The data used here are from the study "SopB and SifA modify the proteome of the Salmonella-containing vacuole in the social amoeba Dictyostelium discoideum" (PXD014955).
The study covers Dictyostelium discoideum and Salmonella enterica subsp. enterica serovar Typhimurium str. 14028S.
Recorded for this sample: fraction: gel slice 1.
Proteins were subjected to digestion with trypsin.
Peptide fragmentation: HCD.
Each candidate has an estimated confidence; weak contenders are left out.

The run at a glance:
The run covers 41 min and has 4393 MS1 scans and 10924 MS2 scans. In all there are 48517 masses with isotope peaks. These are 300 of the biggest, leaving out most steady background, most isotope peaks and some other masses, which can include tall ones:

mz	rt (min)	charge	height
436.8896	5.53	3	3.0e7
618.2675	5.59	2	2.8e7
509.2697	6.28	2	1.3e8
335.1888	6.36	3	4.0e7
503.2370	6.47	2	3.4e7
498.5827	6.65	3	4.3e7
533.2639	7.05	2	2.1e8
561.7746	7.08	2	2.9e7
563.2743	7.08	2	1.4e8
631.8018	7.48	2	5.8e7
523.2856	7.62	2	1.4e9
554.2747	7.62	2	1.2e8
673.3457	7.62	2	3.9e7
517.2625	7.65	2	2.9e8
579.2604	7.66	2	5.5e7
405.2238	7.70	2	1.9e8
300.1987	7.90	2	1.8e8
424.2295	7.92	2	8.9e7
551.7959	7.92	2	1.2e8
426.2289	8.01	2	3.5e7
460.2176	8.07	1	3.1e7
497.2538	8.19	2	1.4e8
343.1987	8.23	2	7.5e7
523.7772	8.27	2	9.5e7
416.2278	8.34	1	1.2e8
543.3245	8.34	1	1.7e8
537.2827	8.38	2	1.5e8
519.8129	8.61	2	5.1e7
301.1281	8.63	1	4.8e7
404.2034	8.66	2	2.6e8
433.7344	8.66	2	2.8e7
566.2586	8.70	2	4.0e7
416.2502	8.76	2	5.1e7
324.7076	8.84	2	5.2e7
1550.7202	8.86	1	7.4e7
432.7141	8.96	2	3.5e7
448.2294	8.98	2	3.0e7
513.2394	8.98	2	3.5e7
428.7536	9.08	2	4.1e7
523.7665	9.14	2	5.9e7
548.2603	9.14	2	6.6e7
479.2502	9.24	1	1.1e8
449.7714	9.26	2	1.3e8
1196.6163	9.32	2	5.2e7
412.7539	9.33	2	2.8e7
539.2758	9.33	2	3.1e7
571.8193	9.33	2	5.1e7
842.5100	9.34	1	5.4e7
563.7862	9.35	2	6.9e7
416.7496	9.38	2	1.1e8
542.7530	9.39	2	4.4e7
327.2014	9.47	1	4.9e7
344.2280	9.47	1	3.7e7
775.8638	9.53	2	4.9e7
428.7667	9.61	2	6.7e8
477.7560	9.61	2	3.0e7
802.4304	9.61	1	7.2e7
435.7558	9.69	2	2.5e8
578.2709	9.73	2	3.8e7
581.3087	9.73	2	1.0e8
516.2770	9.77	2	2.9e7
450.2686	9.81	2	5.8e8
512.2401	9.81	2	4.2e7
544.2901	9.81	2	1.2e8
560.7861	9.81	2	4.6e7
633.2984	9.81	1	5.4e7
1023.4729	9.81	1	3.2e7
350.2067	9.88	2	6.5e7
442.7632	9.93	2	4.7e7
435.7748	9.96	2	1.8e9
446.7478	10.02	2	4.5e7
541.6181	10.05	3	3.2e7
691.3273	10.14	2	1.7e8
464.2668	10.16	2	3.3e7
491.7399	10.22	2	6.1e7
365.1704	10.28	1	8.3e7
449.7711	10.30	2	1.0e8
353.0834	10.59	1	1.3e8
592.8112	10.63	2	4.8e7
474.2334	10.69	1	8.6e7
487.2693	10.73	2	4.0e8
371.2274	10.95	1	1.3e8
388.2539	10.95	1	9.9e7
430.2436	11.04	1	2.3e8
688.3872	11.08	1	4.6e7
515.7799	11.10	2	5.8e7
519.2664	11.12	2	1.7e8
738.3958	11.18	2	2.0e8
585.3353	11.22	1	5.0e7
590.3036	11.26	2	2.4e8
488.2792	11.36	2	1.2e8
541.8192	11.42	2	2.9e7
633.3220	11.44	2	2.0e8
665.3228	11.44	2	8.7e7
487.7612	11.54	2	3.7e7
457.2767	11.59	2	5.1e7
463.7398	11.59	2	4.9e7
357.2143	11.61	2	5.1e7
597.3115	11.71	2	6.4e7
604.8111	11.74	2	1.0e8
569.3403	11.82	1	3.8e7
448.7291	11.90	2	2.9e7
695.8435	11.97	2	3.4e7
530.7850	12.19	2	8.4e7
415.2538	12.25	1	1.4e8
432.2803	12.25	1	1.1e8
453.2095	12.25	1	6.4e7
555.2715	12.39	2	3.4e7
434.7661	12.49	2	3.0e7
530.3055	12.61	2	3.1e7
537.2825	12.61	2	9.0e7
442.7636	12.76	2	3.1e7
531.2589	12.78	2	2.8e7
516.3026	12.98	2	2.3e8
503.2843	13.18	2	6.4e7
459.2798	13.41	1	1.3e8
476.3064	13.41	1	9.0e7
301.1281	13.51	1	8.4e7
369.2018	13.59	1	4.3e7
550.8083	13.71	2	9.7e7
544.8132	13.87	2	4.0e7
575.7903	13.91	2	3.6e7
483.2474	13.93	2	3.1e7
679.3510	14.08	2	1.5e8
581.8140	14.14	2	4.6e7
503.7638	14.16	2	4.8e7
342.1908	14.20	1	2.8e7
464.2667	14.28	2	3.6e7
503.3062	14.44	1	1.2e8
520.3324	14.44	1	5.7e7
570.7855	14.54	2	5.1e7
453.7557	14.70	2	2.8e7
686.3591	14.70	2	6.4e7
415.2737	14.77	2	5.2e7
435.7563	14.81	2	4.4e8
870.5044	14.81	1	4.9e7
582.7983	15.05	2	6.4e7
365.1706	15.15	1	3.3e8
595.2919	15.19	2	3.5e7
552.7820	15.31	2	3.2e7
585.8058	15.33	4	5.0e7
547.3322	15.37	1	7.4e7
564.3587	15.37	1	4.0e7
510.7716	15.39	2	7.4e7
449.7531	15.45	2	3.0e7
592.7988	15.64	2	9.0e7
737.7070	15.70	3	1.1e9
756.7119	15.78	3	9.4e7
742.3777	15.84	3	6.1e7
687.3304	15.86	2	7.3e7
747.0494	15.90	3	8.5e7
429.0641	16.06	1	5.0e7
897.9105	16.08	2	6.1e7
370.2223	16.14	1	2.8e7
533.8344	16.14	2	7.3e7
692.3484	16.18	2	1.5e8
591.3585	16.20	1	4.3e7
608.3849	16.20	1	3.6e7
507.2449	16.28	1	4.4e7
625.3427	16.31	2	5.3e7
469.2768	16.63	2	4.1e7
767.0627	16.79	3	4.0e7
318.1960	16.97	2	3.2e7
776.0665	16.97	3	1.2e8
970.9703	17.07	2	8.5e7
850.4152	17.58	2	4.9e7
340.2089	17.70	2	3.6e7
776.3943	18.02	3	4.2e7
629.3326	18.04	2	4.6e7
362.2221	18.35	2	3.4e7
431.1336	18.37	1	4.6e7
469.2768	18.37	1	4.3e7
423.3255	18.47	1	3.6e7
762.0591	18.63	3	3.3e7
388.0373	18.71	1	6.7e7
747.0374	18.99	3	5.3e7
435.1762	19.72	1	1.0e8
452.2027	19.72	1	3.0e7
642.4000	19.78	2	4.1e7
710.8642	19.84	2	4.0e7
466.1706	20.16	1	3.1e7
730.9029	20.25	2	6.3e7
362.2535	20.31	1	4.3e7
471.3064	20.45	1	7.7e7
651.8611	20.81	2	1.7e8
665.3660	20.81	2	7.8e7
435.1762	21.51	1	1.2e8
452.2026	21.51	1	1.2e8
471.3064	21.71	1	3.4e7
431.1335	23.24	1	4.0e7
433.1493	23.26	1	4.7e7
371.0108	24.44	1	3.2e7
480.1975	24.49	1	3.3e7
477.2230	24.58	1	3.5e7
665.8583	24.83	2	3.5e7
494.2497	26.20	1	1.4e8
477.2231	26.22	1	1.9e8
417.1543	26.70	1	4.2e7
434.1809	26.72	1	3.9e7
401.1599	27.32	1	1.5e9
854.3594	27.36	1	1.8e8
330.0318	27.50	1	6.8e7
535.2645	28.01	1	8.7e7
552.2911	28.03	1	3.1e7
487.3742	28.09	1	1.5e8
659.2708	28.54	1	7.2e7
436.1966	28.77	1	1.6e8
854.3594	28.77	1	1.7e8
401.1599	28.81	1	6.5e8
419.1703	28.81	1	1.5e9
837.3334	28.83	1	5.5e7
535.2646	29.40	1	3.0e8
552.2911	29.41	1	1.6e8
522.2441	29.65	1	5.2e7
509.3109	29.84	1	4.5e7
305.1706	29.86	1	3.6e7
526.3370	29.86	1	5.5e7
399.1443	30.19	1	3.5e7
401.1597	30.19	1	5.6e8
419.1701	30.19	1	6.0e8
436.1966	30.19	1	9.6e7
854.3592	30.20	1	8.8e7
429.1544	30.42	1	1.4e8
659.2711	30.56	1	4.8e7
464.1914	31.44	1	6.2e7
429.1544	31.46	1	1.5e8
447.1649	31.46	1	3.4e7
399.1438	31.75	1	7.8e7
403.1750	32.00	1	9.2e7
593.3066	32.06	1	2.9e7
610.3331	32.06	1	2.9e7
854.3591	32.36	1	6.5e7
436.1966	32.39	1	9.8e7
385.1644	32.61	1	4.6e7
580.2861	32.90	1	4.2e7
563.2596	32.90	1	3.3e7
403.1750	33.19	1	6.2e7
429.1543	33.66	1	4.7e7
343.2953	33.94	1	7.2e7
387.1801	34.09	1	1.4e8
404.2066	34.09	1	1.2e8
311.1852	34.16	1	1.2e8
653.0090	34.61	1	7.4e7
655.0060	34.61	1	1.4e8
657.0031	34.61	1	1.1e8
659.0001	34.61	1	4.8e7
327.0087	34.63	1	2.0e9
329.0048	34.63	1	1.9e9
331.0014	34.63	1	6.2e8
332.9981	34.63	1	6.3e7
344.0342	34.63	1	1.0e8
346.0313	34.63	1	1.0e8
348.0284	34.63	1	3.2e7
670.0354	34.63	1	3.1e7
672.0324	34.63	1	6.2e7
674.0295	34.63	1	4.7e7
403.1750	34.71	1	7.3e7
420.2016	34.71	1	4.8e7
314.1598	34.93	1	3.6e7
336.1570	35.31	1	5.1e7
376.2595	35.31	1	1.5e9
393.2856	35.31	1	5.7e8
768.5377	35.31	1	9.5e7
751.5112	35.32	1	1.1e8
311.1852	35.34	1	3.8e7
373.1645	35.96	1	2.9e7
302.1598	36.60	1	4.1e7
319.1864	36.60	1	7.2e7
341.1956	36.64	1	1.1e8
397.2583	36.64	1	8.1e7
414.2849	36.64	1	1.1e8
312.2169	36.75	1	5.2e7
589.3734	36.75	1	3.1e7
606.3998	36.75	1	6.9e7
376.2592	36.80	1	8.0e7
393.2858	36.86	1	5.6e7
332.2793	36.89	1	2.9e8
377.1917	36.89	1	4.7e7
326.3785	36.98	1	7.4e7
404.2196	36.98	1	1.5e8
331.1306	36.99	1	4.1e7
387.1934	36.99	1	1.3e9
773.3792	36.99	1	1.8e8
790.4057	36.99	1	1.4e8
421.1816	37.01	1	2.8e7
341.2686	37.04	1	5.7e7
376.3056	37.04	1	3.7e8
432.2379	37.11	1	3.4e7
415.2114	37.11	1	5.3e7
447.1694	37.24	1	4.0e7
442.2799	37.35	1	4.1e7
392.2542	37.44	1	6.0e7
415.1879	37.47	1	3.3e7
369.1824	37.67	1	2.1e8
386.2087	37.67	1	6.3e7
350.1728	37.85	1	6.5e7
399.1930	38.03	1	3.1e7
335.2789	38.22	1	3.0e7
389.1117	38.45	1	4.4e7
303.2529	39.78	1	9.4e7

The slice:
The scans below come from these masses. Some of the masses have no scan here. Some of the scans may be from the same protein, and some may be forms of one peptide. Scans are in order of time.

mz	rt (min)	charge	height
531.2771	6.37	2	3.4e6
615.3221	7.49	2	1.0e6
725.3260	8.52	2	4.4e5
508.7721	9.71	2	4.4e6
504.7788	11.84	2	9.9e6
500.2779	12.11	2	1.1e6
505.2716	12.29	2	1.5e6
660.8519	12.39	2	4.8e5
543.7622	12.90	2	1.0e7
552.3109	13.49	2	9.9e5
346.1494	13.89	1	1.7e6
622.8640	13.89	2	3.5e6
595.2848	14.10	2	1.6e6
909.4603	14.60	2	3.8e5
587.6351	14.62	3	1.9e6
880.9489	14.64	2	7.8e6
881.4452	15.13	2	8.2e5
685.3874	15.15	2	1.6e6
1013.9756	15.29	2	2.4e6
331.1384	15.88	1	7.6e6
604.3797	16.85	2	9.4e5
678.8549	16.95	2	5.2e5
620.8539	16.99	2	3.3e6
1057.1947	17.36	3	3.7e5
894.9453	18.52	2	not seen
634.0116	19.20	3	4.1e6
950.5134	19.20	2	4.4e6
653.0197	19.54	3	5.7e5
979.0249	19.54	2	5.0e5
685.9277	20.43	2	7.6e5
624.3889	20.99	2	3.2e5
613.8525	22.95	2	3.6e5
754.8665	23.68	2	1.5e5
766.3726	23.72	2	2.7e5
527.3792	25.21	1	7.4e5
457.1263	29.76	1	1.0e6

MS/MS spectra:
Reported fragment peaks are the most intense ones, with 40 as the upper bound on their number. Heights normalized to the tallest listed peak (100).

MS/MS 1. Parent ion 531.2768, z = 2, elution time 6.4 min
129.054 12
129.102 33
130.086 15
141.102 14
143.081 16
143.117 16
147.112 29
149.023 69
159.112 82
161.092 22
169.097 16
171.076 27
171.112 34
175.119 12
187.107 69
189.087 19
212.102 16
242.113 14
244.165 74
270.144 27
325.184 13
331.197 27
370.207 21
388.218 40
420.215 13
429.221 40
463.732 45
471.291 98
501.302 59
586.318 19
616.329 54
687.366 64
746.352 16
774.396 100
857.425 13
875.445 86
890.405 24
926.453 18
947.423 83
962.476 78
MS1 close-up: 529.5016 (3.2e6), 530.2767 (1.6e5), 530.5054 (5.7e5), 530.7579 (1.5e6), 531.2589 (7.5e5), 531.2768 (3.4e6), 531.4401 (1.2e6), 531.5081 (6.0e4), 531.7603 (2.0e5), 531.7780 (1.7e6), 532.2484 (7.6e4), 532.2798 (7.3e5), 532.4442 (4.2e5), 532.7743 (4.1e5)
Rank 1: VSTSADIGSPK (very high)
Peaks accounted for: 129.102 y1-H2O; 130.086 y1-NH3; 147.112 y1; 159.112 a2; 161.092 internal ST-CO; 169.097 b2-H2O; 171.076 internal ST-H2O; 187.107 b2; 189.087 internal ST; 242.113 internal GSP; 244.165 y2; 270.144 b3-H2O; 331.197 y3; 370.207 y4-H2O; 388.218 y4; 429.221 y9-H2O^2; 501.302 y5; 616.329 y6; 687.366 y7; 774.396 y8; 875.445 y9; 962.476 y10
Looks chimeric with: IGGSC[Carbamidomethyl]DPNIK [z=2] - 171.112 b2; 471.291 y4; 586.318 y5; 746.352 y6; 890.405 y8; 947.423 y9

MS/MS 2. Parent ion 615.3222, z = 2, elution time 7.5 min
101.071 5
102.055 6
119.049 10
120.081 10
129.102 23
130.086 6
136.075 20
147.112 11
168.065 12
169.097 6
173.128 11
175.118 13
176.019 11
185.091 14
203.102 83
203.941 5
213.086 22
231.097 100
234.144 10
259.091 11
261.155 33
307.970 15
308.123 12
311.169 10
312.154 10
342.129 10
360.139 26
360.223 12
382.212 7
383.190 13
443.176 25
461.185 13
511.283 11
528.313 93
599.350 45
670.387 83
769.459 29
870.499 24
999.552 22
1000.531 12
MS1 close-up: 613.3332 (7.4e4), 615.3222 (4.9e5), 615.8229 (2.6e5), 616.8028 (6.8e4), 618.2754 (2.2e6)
Rank 1: TEETVAAPAVNK (very high)
Peaks accounted for: 102.055 E immonium; 129.102 y1-H2O; 130.086 y1-NH3; 147.112 y1; 169.097 internal AP; 203.102 a2; 213.086 b2-H2O; 231.097 b2; 259.091 internal EE; 261.155 y2; 311.169 internal AAPA; 342.129 b3-H2O; 360.139 b3; 360.223 y3; 443.176 b4-H2O; 461.185 b4; 511.283 y5-NH3; 528.313 y5; 599.350 y6; 670.387 y7; 769.459 y8; 870.499 y9; 999.552 y10

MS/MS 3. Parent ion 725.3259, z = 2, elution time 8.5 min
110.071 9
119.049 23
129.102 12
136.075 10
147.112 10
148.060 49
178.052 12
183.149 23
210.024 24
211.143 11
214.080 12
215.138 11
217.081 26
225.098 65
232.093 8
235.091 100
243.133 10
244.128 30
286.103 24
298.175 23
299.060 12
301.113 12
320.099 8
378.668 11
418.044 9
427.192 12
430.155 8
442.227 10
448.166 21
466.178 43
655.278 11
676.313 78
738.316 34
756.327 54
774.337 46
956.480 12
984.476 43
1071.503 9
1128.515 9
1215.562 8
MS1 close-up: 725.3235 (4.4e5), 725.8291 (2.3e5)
Rank 1: HSPYSTTPISGSSE (very high)
Peaks accounted for: 110.071 H immonium; 136.075 Y immonium; 148.060 y1; 183.149 internal PI-CO; 211.143 internal PI; 214.080 internal SGS-H2O; 217.081 y2-H2O; 225.098 b2; 232.093 internal SGS; 235.091 y2; 298.175 internal PIS; 378.668 b7-H2O^2; 427.192 b8-H2O^2; 442.227 internal PISGS; 448.166 y5-H2O; 466.178 y5; 655.278 b6-H2O; 676.313 y7; 756.327 b7-H2O; 774.337 b7; 956.480 a9; 984.476 b9; 1071.503 b10; 1128.515 b11; 1215.562 b12

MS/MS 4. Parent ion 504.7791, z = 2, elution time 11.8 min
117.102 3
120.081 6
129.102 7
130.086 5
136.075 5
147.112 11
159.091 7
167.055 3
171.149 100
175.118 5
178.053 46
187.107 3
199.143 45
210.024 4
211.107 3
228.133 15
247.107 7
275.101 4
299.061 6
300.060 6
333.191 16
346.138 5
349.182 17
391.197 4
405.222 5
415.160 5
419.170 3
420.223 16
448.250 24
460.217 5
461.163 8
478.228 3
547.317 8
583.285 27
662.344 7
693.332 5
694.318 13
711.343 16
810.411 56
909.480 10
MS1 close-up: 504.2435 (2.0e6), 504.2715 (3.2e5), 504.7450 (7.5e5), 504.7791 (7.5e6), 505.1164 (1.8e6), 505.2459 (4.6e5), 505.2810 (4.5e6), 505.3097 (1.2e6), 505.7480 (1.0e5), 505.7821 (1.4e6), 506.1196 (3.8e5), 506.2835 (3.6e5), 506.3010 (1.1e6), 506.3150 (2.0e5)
Rank 1: VVVQYSWK (very high)
Peaks accounted for: 129.102 y1-H2O; 130.086 y1-NH3; 136.075 Y immonium; 147.112 y1; 159.091 W immonium; 171.149 a2; 199.143 b2; 228.133 internal VQ; 333.191 y2; 391.197 internal VQY; 420.223 y3; 478.228 internal VQYS; 583.285 y4; 693.332 y5-H2O; 694.318 y5-NH3; 711.343 y5; 810.411 y6; 909.480 y7

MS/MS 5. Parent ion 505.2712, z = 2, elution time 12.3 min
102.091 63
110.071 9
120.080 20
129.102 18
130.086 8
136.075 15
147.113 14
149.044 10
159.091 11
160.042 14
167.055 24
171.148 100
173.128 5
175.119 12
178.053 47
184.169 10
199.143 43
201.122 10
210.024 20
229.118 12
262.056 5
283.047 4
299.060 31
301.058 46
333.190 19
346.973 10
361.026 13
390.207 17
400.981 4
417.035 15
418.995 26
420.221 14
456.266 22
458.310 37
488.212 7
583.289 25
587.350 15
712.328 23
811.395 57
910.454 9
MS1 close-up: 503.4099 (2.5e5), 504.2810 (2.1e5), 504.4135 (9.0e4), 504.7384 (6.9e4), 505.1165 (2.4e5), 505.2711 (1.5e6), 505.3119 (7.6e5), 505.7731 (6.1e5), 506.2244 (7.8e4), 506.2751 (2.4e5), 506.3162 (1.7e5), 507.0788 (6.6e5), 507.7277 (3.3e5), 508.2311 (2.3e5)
Against scan 4, the neutral mass is about 0.98 Da heavier. The peaks in common include that scan's b2, y1, y2, y3 and y4. Moved by the same mass: scan 4's y5 to 712.328, y6 to 811.395, y7 to 910.454.
Rank 1: VVVQ[Deamidated]YSWK (very high)
Peaks accounted for: 129.102 y1-H2O; 130.086 y1-NH3; 136.075 Y immonium; 147.113 y1; 159.091 W immonium; 171.148 a2; 199.143 b2; 333.190 y2; 420.221 y3; 583.289 y4; 712.328 y5; 811.395 y6; 910.454 y7

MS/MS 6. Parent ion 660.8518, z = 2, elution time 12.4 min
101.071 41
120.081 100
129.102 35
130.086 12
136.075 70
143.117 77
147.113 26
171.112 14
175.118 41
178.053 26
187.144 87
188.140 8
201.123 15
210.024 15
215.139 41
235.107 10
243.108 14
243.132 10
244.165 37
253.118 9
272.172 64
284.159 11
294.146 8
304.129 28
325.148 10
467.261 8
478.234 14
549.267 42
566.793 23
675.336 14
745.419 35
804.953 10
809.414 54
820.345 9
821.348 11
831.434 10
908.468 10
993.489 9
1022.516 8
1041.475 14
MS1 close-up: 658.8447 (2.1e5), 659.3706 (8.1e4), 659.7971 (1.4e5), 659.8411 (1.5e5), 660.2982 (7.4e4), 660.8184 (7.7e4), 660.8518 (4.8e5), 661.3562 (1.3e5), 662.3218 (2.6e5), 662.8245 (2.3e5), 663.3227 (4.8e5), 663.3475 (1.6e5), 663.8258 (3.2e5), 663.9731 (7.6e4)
Rank 1: AVQNVFLASM[Oxidation]PK (very high)
Peaks accounted for: 101.071 Q immonium; 120.081 F immonium; 129.102 y1-H2O; 130.086 y1-NH3; 143.117 a2; 147.113 y1; 171.112 b2; 244.165 y2; 478.234 y4; 549.267 y5; 566.793 y10-H2O^2; 745.419 y7-CH4SO; 809.414 y7; 1022.516 y9

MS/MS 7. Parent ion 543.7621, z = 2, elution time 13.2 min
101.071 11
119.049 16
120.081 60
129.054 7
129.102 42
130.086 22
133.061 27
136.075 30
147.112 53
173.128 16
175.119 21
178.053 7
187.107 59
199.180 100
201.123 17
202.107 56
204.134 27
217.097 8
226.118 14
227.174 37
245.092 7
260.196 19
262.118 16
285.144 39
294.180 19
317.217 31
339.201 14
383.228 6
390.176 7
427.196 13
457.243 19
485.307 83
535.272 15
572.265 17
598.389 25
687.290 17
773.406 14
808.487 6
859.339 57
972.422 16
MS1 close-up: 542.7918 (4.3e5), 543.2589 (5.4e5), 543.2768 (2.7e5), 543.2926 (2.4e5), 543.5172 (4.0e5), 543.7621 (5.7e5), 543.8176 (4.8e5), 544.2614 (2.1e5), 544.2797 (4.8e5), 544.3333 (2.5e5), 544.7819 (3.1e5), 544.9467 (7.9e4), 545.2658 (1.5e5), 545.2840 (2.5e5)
Rank 1: IIGDDDYFK selected as M+1 (very high)
Peaks accounted for: 120.081 F immonium; 129.102 y1-H2O; 130.086 y1-NH3; 136.075 Y immonium; 147.112 y1; 199.180 a2; 227.174 b2; 294.180 y2; 457.243 y3; 572.265 y4; 687.290 y5; 859.339 y7; 972.422 y8

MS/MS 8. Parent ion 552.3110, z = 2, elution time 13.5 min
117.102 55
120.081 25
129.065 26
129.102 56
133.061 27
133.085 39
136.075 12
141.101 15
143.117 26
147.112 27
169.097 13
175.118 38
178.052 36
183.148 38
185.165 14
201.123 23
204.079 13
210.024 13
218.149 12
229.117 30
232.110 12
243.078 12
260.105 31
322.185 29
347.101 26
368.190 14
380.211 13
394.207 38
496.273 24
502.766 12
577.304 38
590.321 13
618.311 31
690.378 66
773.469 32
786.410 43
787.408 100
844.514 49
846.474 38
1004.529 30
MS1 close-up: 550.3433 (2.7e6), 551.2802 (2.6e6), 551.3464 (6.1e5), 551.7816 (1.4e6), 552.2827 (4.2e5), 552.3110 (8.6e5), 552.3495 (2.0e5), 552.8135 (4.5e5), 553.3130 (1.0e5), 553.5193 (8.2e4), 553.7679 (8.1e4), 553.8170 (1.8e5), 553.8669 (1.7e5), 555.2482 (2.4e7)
Rank 1: VC[Carbamidomethyl]ADIITLAK (very high)
Peaks accounted for: 129.102 y1-H2O; 147.112 y1; 201.123 y2-NH3; 218.149 y2; 232.110 a2; 260.105 b2; 502.766 y9^2; 773.469 y7; 844.514 y8; 1004.529 y9

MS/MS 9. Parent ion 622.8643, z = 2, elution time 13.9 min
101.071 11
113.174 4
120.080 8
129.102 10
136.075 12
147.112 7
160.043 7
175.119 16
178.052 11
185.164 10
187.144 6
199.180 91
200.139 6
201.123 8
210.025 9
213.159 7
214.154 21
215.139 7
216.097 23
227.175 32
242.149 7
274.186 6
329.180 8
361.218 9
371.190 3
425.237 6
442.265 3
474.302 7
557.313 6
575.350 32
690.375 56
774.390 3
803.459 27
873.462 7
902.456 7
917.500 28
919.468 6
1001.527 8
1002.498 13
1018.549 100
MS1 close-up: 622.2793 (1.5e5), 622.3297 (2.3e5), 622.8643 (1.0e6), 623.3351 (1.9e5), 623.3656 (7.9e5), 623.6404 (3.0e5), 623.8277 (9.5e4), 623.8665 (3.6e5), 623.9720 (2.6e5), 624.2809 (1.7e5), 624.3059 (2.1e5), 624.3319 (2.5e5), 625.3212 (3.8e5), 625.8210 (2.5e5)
Rank 1: IITNIDTISVR (very high)
Peaks accounted for: 175.119 y1; 187.144 internal IT-CO; 199.180 a2; 201.123 internal IS; 215.139 internal IT; 216.097 internal TN; 227.175 b2; 274.186 y2; 329.180 internal ITN; 361.218 y3; 425.237 b4-NH3; 442.265 b4; 474.302 y4; 557.313 y10-H2O^2; 575.350 y5; 690.375 y6; 803.459 y7; 917.500 y8; 1001.527 y9-NH3; 1018.549 y9

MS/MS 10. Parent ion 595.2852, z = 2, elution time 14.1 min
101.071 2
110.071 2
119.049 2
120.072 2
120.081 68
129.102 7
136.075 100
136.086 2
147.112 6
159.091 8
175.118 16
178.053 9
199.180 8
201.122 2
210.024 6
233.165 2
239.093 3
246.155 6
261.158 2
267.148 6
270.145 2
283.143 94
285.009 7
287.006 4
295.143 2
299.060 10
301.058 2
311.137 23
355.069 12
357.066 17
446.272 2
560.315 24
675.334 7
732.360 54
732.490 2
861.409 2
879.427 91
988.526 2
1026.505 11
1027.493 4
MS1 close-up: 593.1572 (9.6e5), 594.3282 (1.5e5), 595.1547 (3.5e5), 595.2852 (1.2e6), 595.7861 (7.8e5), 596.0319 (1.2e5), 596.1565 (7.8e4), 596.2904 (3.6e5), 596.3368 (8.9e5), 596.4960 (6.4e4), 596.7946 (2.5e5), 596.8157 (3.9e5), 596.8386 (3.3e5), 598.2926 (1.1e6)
Rank 1: YFFGDNSIAR (very high)
Peaks accounted for: 120.081 F immonium; 136.075 Y immonium; 175.118 y1; 201.122 internal SI; 246.155 y2; 267.148 internal FF-CO; 283.143 a2; 295.143 internal FF; 311.137 b2; 446.272 y4; 560.315 y5; 675.334 y6; 732.360 y7; 861.409 y8-H2O; 879.427 y8; 1026.505 y9

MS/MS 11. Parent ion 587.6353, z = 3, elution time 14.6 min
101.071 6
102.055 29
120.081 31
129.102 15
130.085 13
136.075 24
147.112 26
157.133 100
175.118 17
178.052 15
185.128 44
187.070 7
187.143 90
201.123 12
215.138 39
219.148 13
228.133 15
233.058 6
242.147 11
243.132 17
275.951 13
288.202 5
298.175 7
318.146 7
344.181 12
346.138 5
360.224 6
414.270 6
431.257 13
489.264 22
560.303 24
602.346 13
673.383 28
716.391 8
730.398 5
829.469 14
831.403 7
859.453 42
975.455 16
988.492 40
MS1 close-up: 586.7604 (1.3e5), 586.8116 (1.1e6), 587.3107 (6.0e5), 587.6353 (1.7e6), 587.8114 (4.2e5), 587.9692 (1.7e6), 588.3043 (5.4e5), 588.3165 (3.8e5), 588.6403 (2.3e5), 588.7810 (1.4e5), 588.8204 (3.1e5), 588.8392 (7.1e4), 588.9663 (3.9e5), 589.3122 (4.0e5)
Rank 1: TITLEVEGSDNIENVK (high)
Peaks accounted for: 102.055 E immonium; 129.102 y1-H2O; 130.085 y1-NH3; 147.112 y1; 187.143 a2; 215.138 b2; 298.175 b3-H2O; 344.181 internal TLE; 360.224 y3; 489.264 y4; 602.346 y5; 716.391 y6

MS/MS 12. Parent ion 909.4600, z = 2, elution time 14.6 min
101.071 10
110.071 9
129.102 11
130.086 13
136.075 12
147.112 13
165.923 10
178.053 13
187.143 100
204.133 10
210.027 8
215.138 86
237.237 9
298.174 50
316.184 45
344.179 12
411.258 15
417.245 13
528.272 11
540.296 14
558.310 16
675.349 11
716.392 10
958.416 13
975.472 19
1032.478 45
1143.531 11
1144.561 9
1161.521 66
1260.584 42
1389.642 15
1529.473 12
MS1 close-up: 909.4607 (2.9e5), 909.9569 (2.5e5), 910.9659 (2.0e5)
Rank 1: TITLEVEGSD[Carbamidomethyl]NIENVK (low) / TITLEVEGSDNIE[Carbamidomethyl]NVK (very low)
These differ only in where the modification sits.
Peaks accounted for (best match): 129.102 y1-H2O; 130.086 y1-NH3; 147.112 y1; 187.143 a2; 215.138 b2; 298.174 b3-H2O; 316.184 b3; 344.179 internal TLE; 411.258 b4-H2O; 540.296 b5-H2O; 558.310 b5; 716.392 y6; 975.472 y8; 1032.478 y9; 1143.531 y10-H2O; 1161.521 y10; 1260.584 y11; 1389.642 y12

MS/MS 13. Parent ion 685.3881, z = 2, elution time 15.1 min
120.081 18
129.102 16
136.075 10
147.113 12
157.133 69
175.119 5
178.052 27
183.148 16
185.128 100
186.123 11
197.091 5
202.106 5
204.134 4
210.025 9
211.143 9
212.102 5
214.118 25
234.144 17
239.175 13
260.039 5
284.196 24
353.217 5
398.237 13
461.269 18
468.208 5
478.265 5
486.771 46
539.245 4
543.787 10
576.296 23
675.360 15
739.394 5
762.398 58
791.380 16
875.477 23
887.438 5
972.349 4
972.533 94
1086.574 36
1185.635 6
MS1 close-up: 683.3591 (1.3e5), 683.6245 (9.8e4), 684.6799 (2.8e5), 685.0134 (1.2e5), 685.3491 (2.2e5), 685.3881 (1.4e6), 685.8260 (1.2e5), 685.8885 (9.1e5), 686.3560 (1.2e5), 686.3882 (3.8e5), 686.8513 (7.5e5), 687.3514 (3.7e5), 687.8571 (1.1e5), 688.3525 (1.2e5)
Rank 1: ALVNPLSVDNISK (very high)
Peaks accounted for: 129.102 y1-H2O; 147.113 y1; 157.133 a2; 183.148 internal PL-CO; 185.128 b2; 186.123 internal VN-CO; 211.143 internal PL; 212.102 internal NP; 214.118 internal VN; 234.144 y2; 284.196 b3; 398.237 b4; 461.269 y4; 478.265 b5-NH3; 486.771 y9^2; 543.787 y10^2; 576.296 y5; 675.360 y6; 762.398 y7; 875.477 y8; 972.533 y9; 1086.574 y10; 1185.635 y11

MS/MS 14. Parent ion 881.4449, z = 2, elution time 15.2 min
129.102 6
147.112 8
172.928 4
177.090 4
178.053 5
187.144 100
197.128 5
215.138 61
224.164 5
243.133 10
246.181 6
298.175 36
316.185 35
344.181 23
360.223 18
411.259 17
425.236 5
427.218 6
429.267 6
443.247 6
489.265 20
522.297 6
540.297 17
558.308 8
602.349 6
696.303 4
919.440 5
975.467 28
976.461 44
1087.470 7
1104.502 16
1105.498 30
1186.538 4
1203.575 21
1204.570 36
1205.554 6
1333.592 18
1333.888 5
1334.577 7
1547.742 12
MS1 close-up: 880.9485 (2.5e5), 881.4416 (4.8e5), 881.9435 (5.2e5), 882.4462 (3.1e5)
Against scan 11, this peptide measures about 0.99 Da heavier. Shared peaks include that scan's b2, y1, y3, y4 and y5.
Rank 1: TITLEVEGSDN[Deamidated]IENVK (high)
Peaks accounted for: 129.102 y1-H2O; 147.112 y1; 187.144 a2; 197.128 b2-H2O; 215.138 b2; 243.133 internal LE; 246.181 y2; 298.175 b3-H2O; 316.185 b3; 344.181 internal TLE; 360.223 y3; 411.259 b4-H2O; 429.267 b4; 443.247 internal TLEV; 489.265 y4; 540.297 b5-H2O; 558.308 b5; 602.349 y5; 919.440 y8; 976.461 y9; 1087.470 y10-H2O; 1105.498 y10; 1186.538 y11-H2O; 1204.570 y11; 1333.592 y12; 1547.742 y14

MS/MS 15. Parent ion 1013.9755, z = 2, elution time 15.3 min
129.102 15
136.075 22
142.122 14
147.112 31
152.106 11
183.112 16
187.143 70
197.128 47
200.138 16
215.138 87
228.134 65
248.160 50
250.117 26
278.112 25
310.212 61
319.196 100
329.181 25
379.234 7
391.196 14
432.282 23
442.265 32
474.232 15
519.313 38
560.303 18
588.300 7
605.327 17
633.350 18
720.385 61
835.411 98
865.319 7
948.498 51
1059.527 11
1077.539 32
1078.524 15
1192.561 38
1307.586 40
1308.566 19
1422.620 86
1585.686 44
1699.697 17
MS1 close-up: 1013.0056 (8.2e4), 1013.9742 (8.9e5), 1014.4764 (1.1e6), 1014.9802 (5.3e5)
Rank 1: LTLNYDDDEIDSNSIATK (very high)
Peaks accounted for: 129.102 y1-H2O; 136.075 Y immonium; 147.112 y1; 187.143 a2; 197.128 b2-H2O; 200.138 internal LN-CO; 215.138 b2; 228.134 internal LN; 248.160 y2; 250.117 internal NY-CO; 278.112 internal NY; 310.212 b3-H2O; 319.196 y3; 329.181 internal TLN; 391.196 internal LNY; 432.282 y4; 442.265 b4; 519.313 y5; 588.300 b5-NH3; 605.327 b5; 633.350 y6; 720.385 y7; 835.411 y8; 948.498 y9; 1059.527 y10-H2O; 1077.539 y10; 1422.620 y13; 1585.686 y14

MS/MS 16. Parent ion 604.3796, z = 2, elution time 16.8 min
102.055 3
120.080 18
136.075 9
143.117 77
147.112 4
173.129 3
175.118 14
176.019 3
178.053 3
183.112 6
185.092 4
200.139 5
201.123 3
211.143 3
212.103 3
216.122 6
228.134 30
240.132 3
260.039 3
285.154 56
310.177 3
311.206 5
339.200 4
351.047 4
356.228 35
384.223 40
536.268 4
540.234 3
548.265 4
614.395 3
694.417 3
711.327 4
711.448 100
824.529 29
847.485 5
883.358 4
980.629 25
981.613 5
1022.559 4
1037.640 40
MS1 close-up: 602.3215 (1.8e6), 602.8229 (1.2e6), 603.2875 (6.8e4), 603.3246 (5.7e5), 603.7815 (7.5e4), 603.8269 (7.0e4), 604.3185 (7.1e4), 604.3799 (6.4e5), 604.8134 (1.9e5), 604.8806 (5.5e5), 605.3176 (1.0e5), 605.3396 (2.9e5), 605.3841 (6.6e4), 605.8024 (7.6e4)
Rank 1: [Carbamidomethyl]-IGGVLPGGIVLR (high)
Peaks accounted for: 143.117 a1; 175.118 y1; 200.139 a2; 211.143 internal LP; 212.103 internal PGG; 228.134 b2; 285.154 b3; 356.228 y7^2; 384.223 b4; 614.395 y6; 694.417 y7-NH3; 711.448 y7; 824.529 y8; 980.629 y10; 1037.640 y11

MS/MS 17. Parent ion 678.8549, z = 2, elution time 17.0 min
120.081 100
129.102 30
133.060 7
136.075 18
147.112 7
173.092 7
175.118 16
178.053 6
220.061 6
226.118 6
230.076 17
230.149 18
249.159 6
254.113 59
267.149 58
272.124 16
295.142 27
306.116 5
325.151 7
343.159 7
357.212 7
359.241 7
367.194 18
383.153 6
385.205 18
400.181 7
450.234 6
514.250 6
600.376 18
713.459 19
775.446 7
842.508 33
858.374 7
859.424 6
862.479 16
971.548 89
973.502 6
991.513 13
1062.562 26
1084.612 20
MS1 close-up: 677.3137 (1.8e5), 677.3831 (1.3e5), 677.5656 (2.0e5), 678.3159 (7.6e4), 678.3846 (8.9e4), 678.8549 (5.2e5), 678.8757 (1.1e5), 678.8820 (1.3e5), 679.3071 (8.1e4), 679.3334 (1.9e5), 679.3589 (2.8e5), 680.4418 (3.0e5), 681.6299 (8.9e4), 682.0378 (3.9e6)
Rank 1: FFAESTLTALEK (high)
Peaks accounted for: 120.081 F immonium; 129.102 y1-H2O; 147.112 y1; 267.149 a2; 295.142 b2; 775.446 y7; 862.479 y8; 973.502 y9-H2O; 991.513 y9; 1062.562 y10

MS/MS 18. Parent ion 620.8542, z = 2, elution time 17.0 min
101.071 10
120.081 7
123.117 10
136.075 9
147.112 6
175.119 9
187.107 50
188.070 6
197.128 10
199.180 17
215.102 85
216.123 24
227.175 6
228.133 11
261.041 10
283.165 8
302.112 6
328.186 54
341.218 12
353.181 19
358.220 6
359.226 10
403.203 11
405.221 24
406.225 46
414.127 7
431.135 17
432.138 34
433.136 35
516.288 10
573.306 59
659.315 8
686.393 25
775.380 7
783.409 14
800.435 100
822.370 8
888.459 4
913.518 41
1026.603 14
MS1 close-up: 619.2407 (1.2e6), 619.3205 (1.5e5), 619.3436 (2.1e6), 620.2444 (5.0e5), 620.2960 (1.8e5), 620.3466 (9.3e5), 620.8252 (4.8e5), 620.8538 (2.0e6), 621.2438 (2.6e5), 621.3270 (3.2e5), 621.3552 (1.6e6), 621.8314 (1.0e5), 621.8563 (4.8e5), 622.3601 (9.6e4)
Rank 1: DVLINLGLNNR (very high)
Peaks accounted for: 175.119 y1; 187.107 a2; 199.180 internal LI-CO; 215.102 b2; 227.175 internal LI; 228.133 internal IN; 328.186 b3; 341.218 internal LIN; 403.203 y3; 516.288 y4; 573.306 y5; 686.393 y6; 783.409 y7-NH3; 800.435 y7; 913.518 y8; 1026.603 y9

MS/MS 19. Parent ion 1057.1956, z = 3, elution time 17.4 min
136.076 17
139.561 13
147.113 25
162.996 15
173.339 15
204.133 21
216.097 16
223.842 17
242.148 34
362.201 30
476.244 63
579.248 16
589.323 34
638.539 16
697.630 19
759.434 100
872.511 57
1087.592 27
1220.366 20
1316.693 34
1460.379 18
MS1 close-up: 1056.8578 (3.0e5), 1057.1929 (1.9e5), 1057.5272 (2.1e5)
Rank 1: LQSSYLDQANQESSSTLTQSQLGIINASGK selected as M+1 (high)
Peaks accounted for: 136.076 Y immonium; 147.113 y1; 204.133 y2; 216.097 internal QS; 242.148 b2; 362.201 y4; 476.244 y5; 589.323 y6; 759.434 y8; 872.511 y9; 1087.592 y11; 1316.693 y13

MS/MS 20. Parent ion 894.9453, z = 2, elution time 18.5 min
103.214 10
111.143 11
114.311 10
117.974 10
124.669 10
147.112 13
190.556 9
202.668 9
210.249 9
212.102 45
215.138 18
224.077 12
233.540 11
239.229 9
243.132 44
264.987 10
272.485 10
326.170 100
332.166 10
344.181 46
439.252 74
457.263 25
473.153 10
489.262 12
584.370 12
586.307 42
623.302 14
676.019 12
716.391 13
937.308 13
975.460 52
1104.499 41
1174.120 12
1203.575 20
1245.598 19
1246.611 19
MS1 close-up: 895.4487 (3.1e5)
Relative to scan 11, this peptide measures about 27.99 Da heavier. The peaks in common include scan 11's y1, y4 and y6. Shifted by that mass: that scan's b2 to 243.132.
Rank 1: [Formyl]-TITLEVEGSDNIENVK (high)
Peaks accounted for: 147.112 y1; 215.138 a2; 243.132 b2; 326.170 b3-H2O; 344.181 b3; 439.252 b4-H2O; 457.263 b4; 489.262 y4; 586.307 b5; 716.391 y6; 975.460 y9; 1104.499 y10; 1203.575 y11

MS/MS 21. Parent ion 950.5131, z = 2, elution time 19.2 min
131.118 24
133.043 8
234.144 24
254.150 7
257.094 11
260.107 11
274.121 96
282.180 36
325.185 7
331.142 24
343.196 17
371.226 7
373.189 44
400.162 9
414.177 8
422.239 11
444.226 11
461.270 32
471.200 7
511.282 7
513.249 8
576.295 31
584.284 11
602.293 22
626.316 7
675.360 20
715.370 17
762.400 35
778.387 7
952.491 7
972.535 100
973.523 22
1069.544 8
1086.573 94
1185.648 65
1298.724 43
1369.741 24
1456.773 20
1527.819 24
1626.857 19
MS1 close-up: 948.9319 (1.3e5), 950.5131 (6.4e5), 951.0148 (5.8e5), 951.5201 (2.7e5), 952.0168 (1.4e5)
Against scan 13, this peptide measures about 530.25 Da heavier. Shared peaks include that scan's y2, y4, y5, y6, y7, y9, y10 and y11. Moved by the same mass: scan 13's b2 to 715.370 (b7 here).
Rank 1: LC[Carbamidomethyl]VASALVNPLSVDNISK (very high)
Peaks accounted for: 133.043 C(cam) immonium; 234.144 y2; 260.107 internal C[Carbamidomethyl]V; 274.121 b2; 325.185 internal NPL; 331.142 internal C[Carbamidomethyl]VA; 343.196 internal ASAL; 371.226 internal SALV; 373.189 b3; 444.226 b4; 461.270 y4; 513.249 b5-H2O; 576.295 y5; 584.284 b6-H2O; 602.293 b6; 675.360 y6; 715.370 b7; 762.400 y7; 972.535 y9; 1069.544 y10-NH3; 1086.573 y10; 1185.648 y11; 1298.724 y12; 1369.741 y13; 1456.773 y14; 1527.819 y15

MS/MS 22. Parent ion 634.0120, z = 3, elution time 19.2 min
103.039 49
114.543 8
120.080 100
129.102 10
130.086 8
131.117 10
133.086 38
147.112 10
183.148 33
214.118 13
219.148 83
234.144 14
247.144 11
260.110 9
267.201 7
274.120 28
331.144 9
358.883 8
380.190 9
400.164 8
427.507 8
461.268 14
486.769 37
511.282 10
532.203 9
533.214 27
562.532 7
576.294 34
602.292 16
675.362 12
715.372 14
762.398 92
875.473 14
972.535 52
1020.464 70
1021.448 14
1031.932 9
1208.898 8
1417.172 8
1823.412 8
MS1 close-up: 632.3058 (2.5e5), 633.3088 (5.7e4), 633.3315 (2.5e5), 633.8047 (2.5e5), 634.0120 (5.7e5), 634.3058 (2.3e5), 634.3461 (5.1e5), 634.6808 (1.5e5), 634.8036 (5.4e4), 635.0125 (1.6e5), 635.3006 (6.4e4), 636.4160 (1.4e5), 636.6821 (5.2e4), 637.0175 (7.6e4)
The same neutral mass as scan 21, in a different charge state and at about the same time. Shared peaks include that scan's b6, b7, y2, y4, y5, y6, y7 and y9.
Rank 1: LC[Carbamidomethyl]VASALVNPLSVDNISK (very high)
Peaks accounted for: 129.102 y1-H2O; 130.086 y1-NH3; 147.112 y1; 234.144 y2; 274.120 b2; 331.144 internal C[Carbamidomethyl]VA; 461.268 y4; 486.769 y9^2; 576.294 y5; 602.292 b6; 675.362 y6; 715.372 b7; 762.398 y7; 875.473 y8; 972.535 y9

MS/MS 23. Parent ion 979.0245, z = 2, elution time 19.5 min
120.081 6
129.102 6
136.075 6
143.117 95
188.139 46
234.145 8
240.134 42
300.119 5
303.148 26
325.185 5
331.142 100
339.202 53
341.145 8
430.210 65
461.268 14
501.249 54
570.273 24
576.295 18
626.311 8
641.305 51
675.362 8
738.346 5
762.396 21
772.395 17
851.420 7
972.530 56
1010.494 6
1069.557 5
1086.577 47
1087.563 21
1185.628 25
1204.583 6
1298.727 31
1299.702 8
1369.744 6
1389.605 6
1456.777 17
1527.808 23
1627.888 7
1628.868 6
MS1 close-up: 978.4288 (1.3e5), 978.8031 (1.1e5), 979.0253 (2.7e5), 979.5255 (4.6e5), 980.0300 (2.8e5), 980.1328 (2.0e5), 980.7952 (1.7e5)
Relative to scan 22, the neutral mass is about 57.02 Da heavier. The peaks in common include that scan's y2, y4, y5, y6, y7 and y9. Shifted by that mass: that scan's b2 to 331.142, b7 to 772.395.
Rank 1: [Carbamidomethyl]-LC[Carbamidomethyl]VASALVNPLSVDNISK (high)
Peaks accounted for: 129.102 y1-H2O; 143.117 a1; 234.145 y2; 303.148 a2; 325.185 internal NPL; 331.142 b2; 430.210 b3; 461.268 y4; 501.249 b4; 570.273 b5-H2O; 576.295 y5; 626.311 internal PLSVDN; 641.305 b6-H2O; 675.362 y6; 762.396 y7; 772.395 b7; 972.530 y9; 1069.557 y10-NH3; 1086.577 y10; 1185.628 y11; 1298.727 y12; 1369.744 y13; 1456.777 y14; 1527.808 y15

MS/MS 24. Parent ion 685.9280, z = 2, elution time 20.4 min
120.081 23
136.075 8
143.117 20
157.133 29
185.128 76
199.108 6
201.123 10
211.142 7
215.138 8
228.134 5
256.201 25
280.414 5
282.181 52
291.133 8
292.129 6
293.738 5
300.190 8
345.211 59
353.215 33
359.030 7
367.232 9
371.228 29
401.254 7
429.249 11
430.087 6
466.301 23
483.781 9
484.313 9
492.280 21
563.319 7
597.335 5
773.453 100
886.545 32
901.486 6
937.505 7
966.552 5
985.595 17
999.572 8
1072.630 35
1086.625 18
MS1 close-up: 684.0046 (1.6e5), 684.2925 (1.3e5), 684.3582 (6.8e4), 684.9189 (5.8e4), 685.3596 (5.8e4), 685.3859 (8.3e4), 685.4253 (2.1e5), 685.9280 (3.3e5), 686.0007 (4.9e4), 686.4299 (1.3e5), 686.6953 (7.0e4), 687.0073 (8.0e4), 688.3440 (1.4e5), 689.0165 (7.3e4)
Rank 1: IAISVIPIAFPTK selected as M+1 (very high)
Peaks accounted for: 120.081 F immonium; 157.133 a2; 185.128 b2; 199.108 internal PT; 201.123 internal IS; 211.142 internal IP; 282.181 internal PIA; 300.190 internal ISV; 345.211 y3; 367.232 b4-H2O; 371.228 internal AISV; 429.249 internal PIAF; 466.301 b5-H2O; 484.313 b5; 492.280 y4; 563.319 y5; 773.453 y7; 886.545 y8; 985.595 y9; 1072.630 y10

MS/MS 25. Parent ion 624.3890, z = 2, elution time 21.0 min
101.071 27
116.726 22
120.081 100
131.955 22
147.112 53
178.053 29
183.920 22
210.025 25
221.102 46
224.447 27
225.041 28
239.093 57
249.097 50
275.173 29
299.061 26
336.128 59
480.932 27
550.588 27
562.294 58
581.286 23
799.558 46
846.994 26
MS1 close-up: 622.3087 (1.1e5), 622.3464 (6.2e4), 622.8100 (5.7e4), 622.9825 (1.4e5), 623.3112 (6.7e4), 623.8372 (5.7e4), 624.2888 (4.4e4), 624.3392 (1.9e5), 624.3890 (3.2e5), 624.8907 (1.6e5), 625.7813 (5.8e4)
Rank 1: [Gln->pyro-Glu]-QHSILLLSLIK (very high)
Peaks accounted for: 101.071 Q immonium; 147.112 y1; 221.102 a2; 249.097 b2; 336.128 b3; 562.294 b5; 799.558 y7

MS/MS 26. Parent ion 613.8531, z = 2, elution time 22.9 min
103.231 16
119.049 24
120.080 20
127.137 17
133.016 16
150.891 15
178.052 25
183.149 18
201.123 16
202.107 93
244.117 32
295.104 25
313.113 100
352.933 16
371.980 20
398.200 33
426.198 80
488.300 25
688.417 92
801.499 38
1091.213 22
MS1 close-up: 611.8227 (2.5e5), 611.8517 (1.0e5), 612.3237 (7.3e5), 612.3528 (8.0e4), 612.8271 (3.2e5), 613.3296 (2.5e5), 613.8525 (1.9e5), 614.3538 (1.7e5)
Rank 1: [Gln->pyro-Glu]-QSNLISIVLEK (high)
Peaks accounted for: 201.123 internal IS; 295.104 b3-H2O; 313.113 b3; 398.200 a4; 426.198 b4; 488.300 y4; 688.417 y6; 801.499 y7

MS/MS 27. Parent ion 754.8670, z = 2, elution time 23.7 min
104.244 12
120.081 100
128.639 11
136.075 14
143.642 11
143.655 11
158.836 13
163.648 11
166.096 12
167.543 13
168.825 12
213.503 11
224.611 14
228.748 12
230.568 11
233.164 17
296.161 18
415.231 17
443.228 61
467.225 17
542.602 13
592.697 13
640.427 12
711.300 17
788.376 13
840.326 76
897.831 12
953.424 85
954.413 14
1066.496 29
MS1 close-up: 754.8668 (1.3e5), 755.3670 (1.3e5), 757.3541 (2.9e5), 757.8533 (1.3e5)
Rank 1: [Gln->pyro-Glu]-QAIFLLEEDYER (very high)
Peaks accounted for: 120.081 F immonium; 136.075 Y immonium; 296.161 b3; 415.231 a4; 443.228 b4; 467.225 y3; 711.300 y5; 840.326 y6; 953.424 y7; 1066.496 y8

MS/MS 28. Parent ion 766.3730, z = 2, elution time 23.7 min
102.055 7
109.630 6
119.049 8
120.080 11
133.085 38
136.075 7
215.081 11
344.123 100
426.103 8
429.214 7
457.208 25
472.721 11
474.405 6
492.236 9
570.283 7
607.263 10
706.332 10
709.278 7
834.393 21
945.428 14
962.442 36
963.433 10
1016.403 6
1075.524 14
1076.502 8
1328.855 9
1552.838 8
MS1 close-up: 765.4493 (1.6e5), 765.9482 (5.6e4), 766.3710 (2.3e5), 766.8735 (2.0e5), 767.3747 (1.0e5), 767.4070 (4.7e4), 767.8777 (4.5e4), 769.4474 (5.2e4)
Rank 1: unassigned

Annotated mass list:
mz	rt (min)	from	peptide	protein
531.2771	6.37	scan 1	VSTSADIGSPK	Wntless-like transmembrane domain-containing protein (Q54BT0)
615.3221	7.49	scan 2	TEETVAAPAVNK	rps20
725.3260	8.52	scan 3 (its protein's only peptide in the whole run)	HSPYSTTPISGSSE	THH1/TOM1/TOM3 domain-containing protein (Q54VM6) (rests on one peptide)
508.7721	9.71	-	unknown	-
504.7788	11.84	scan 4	VVVQYSWK	Transmembrane protein (Q54IN0)
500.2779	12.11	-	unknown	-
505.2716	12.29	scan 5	VVVQ[Deamidated]YSWK	Transmembrane protein (Q54IN0)
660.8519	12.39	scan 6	AVQNVFLASM[Oxidation]PK	Uncharacterized protein (Q553W1)
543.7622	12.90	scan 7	IIGDDDYFK selected as M+1	Transmembrane protein (Q54IN0)
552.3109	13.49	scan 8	VC[Carbamidomethyl]ADIITLAK	rps20
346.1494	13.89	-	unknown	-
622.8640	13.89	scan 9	IITNIDTISVR	Wntless-like transmembrane domain-containing protein (Q54BT0)
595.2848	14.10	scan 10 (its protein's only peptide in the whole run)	YFFGDNSIAR	Uncharacterized protein (Q54M12) (rests on one peptide)
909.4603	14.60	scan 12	TITLEVEGSD[Carbamidomethyl]NIENVK (only a guess)	ubqB (or a close relative), if the peptide is right
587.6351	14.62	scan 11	TITLEVEGSDNIENVK	ubqB (or a close relative)
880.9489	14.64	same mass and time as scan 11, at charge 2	TITLEVEGSDNIENVK	ubqB (or a close relative)
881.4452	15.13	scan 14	TITLEVEGSDN[Deamidated]IENVK	ubqB (or a close relative)
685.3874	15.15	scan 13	ALVNPLSVDNISK	Transmembrane protein (Q54IN0)
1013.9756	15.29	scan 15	LTLNYDDDEIDSNSIATK	Transmembrane protein (Q54IN0)
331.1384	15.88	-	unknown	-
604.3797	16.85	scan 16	[Carbamidomethyl]-IGGVLPGGIVLR	abcG22
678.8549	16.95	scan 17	FFAESTLTALEK	Uncharacterized protein (Q553W1)
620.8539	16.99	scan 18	DVLINLGLNNR	abcG22
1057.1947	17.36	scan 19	LQSSYLDQANQESSSTLTQSQLGIINASGK selected as M+1	abcG22
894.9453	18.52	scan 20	[Formyl]-TITLEVEGSDNIENVK	ubqB (or a close relative)
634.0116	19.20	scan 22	LC[Carbamidomethyl]VASALVNPLSVDNISK	Transmembrane protein (Q54IN0)
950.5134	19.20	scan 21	LC[Carbamidomethyl]VASALVNPLSVDNISK	Transmembrane protein (Q54IN0)
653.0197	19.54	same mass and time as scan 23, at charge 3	[Carbamidomethyl]-LC[Carbamidomethyl]VASALVNPLSVDNISK	Transmembrane protein (Q54IN0)
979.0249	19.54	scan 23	[Carbamidomethyl]-LC[Carbamidomethyl]VASALVNPLSVDNISK	Transmembrane protein (Q54IN0)
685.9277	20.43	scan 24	IAISVIPIAFPTK selected as M+1	Uncharacterized protein (Q553W1)
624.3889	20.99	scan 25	[Gln->pyro-Glu]-QHSILLLSLIK	Uncharacterized protein (Q553W1)
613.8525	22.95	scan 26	[Gln->pyro-Glu]-QSNLISIVLEK	Uncharacterized protein (Q553W1)
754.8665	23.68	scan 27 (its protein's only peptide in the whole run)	[Gln->pyro-Glu]-QAIFLLEEDYER	DDB_G0293610 (or a close relative) (rests on one peptide)
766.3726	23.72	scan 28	unknown	-
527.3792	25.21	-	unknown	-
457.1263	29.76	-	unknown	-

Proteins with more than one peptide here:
- Scans 1 and 9: 2 peptides of Wntless-like transmembrane domain-containing protein (DDB_G0293444, Q54BT0). These scans cover residues 2-23 of its 455 residues.
- Scans 2 and 8: 2 peptides of Small ribosomal subunit protein uS10 (rps20, Q54Y41). These scans cover residues 9-20 and 36-45 of its 124 residues.
- Scans 4, 5, 7, 13, 15, 21, 22 and 23: 5 peptides of Transmembrane protein (DDB_G0288635, Q54IN0). These scans cover residues 39-46, 58-93 and 183-191 of its 220 residues.
- Scans 6, 17, 24, 25 and 26: 5 peptides of Uncharacterized protein (DDB_G0275305, Q553W1). These scans cover residues 620-632, 690-700, 1083-1094, 1394-1404 and 1938-1949 of its 2868 residues.
- Scans 16, 18 and 19: 3 peptides of ABC transporter G family member 22 (abcG22, Q55DA0). These scans cover residues 165-176, 305-334 and 573-583 of its 615 residues.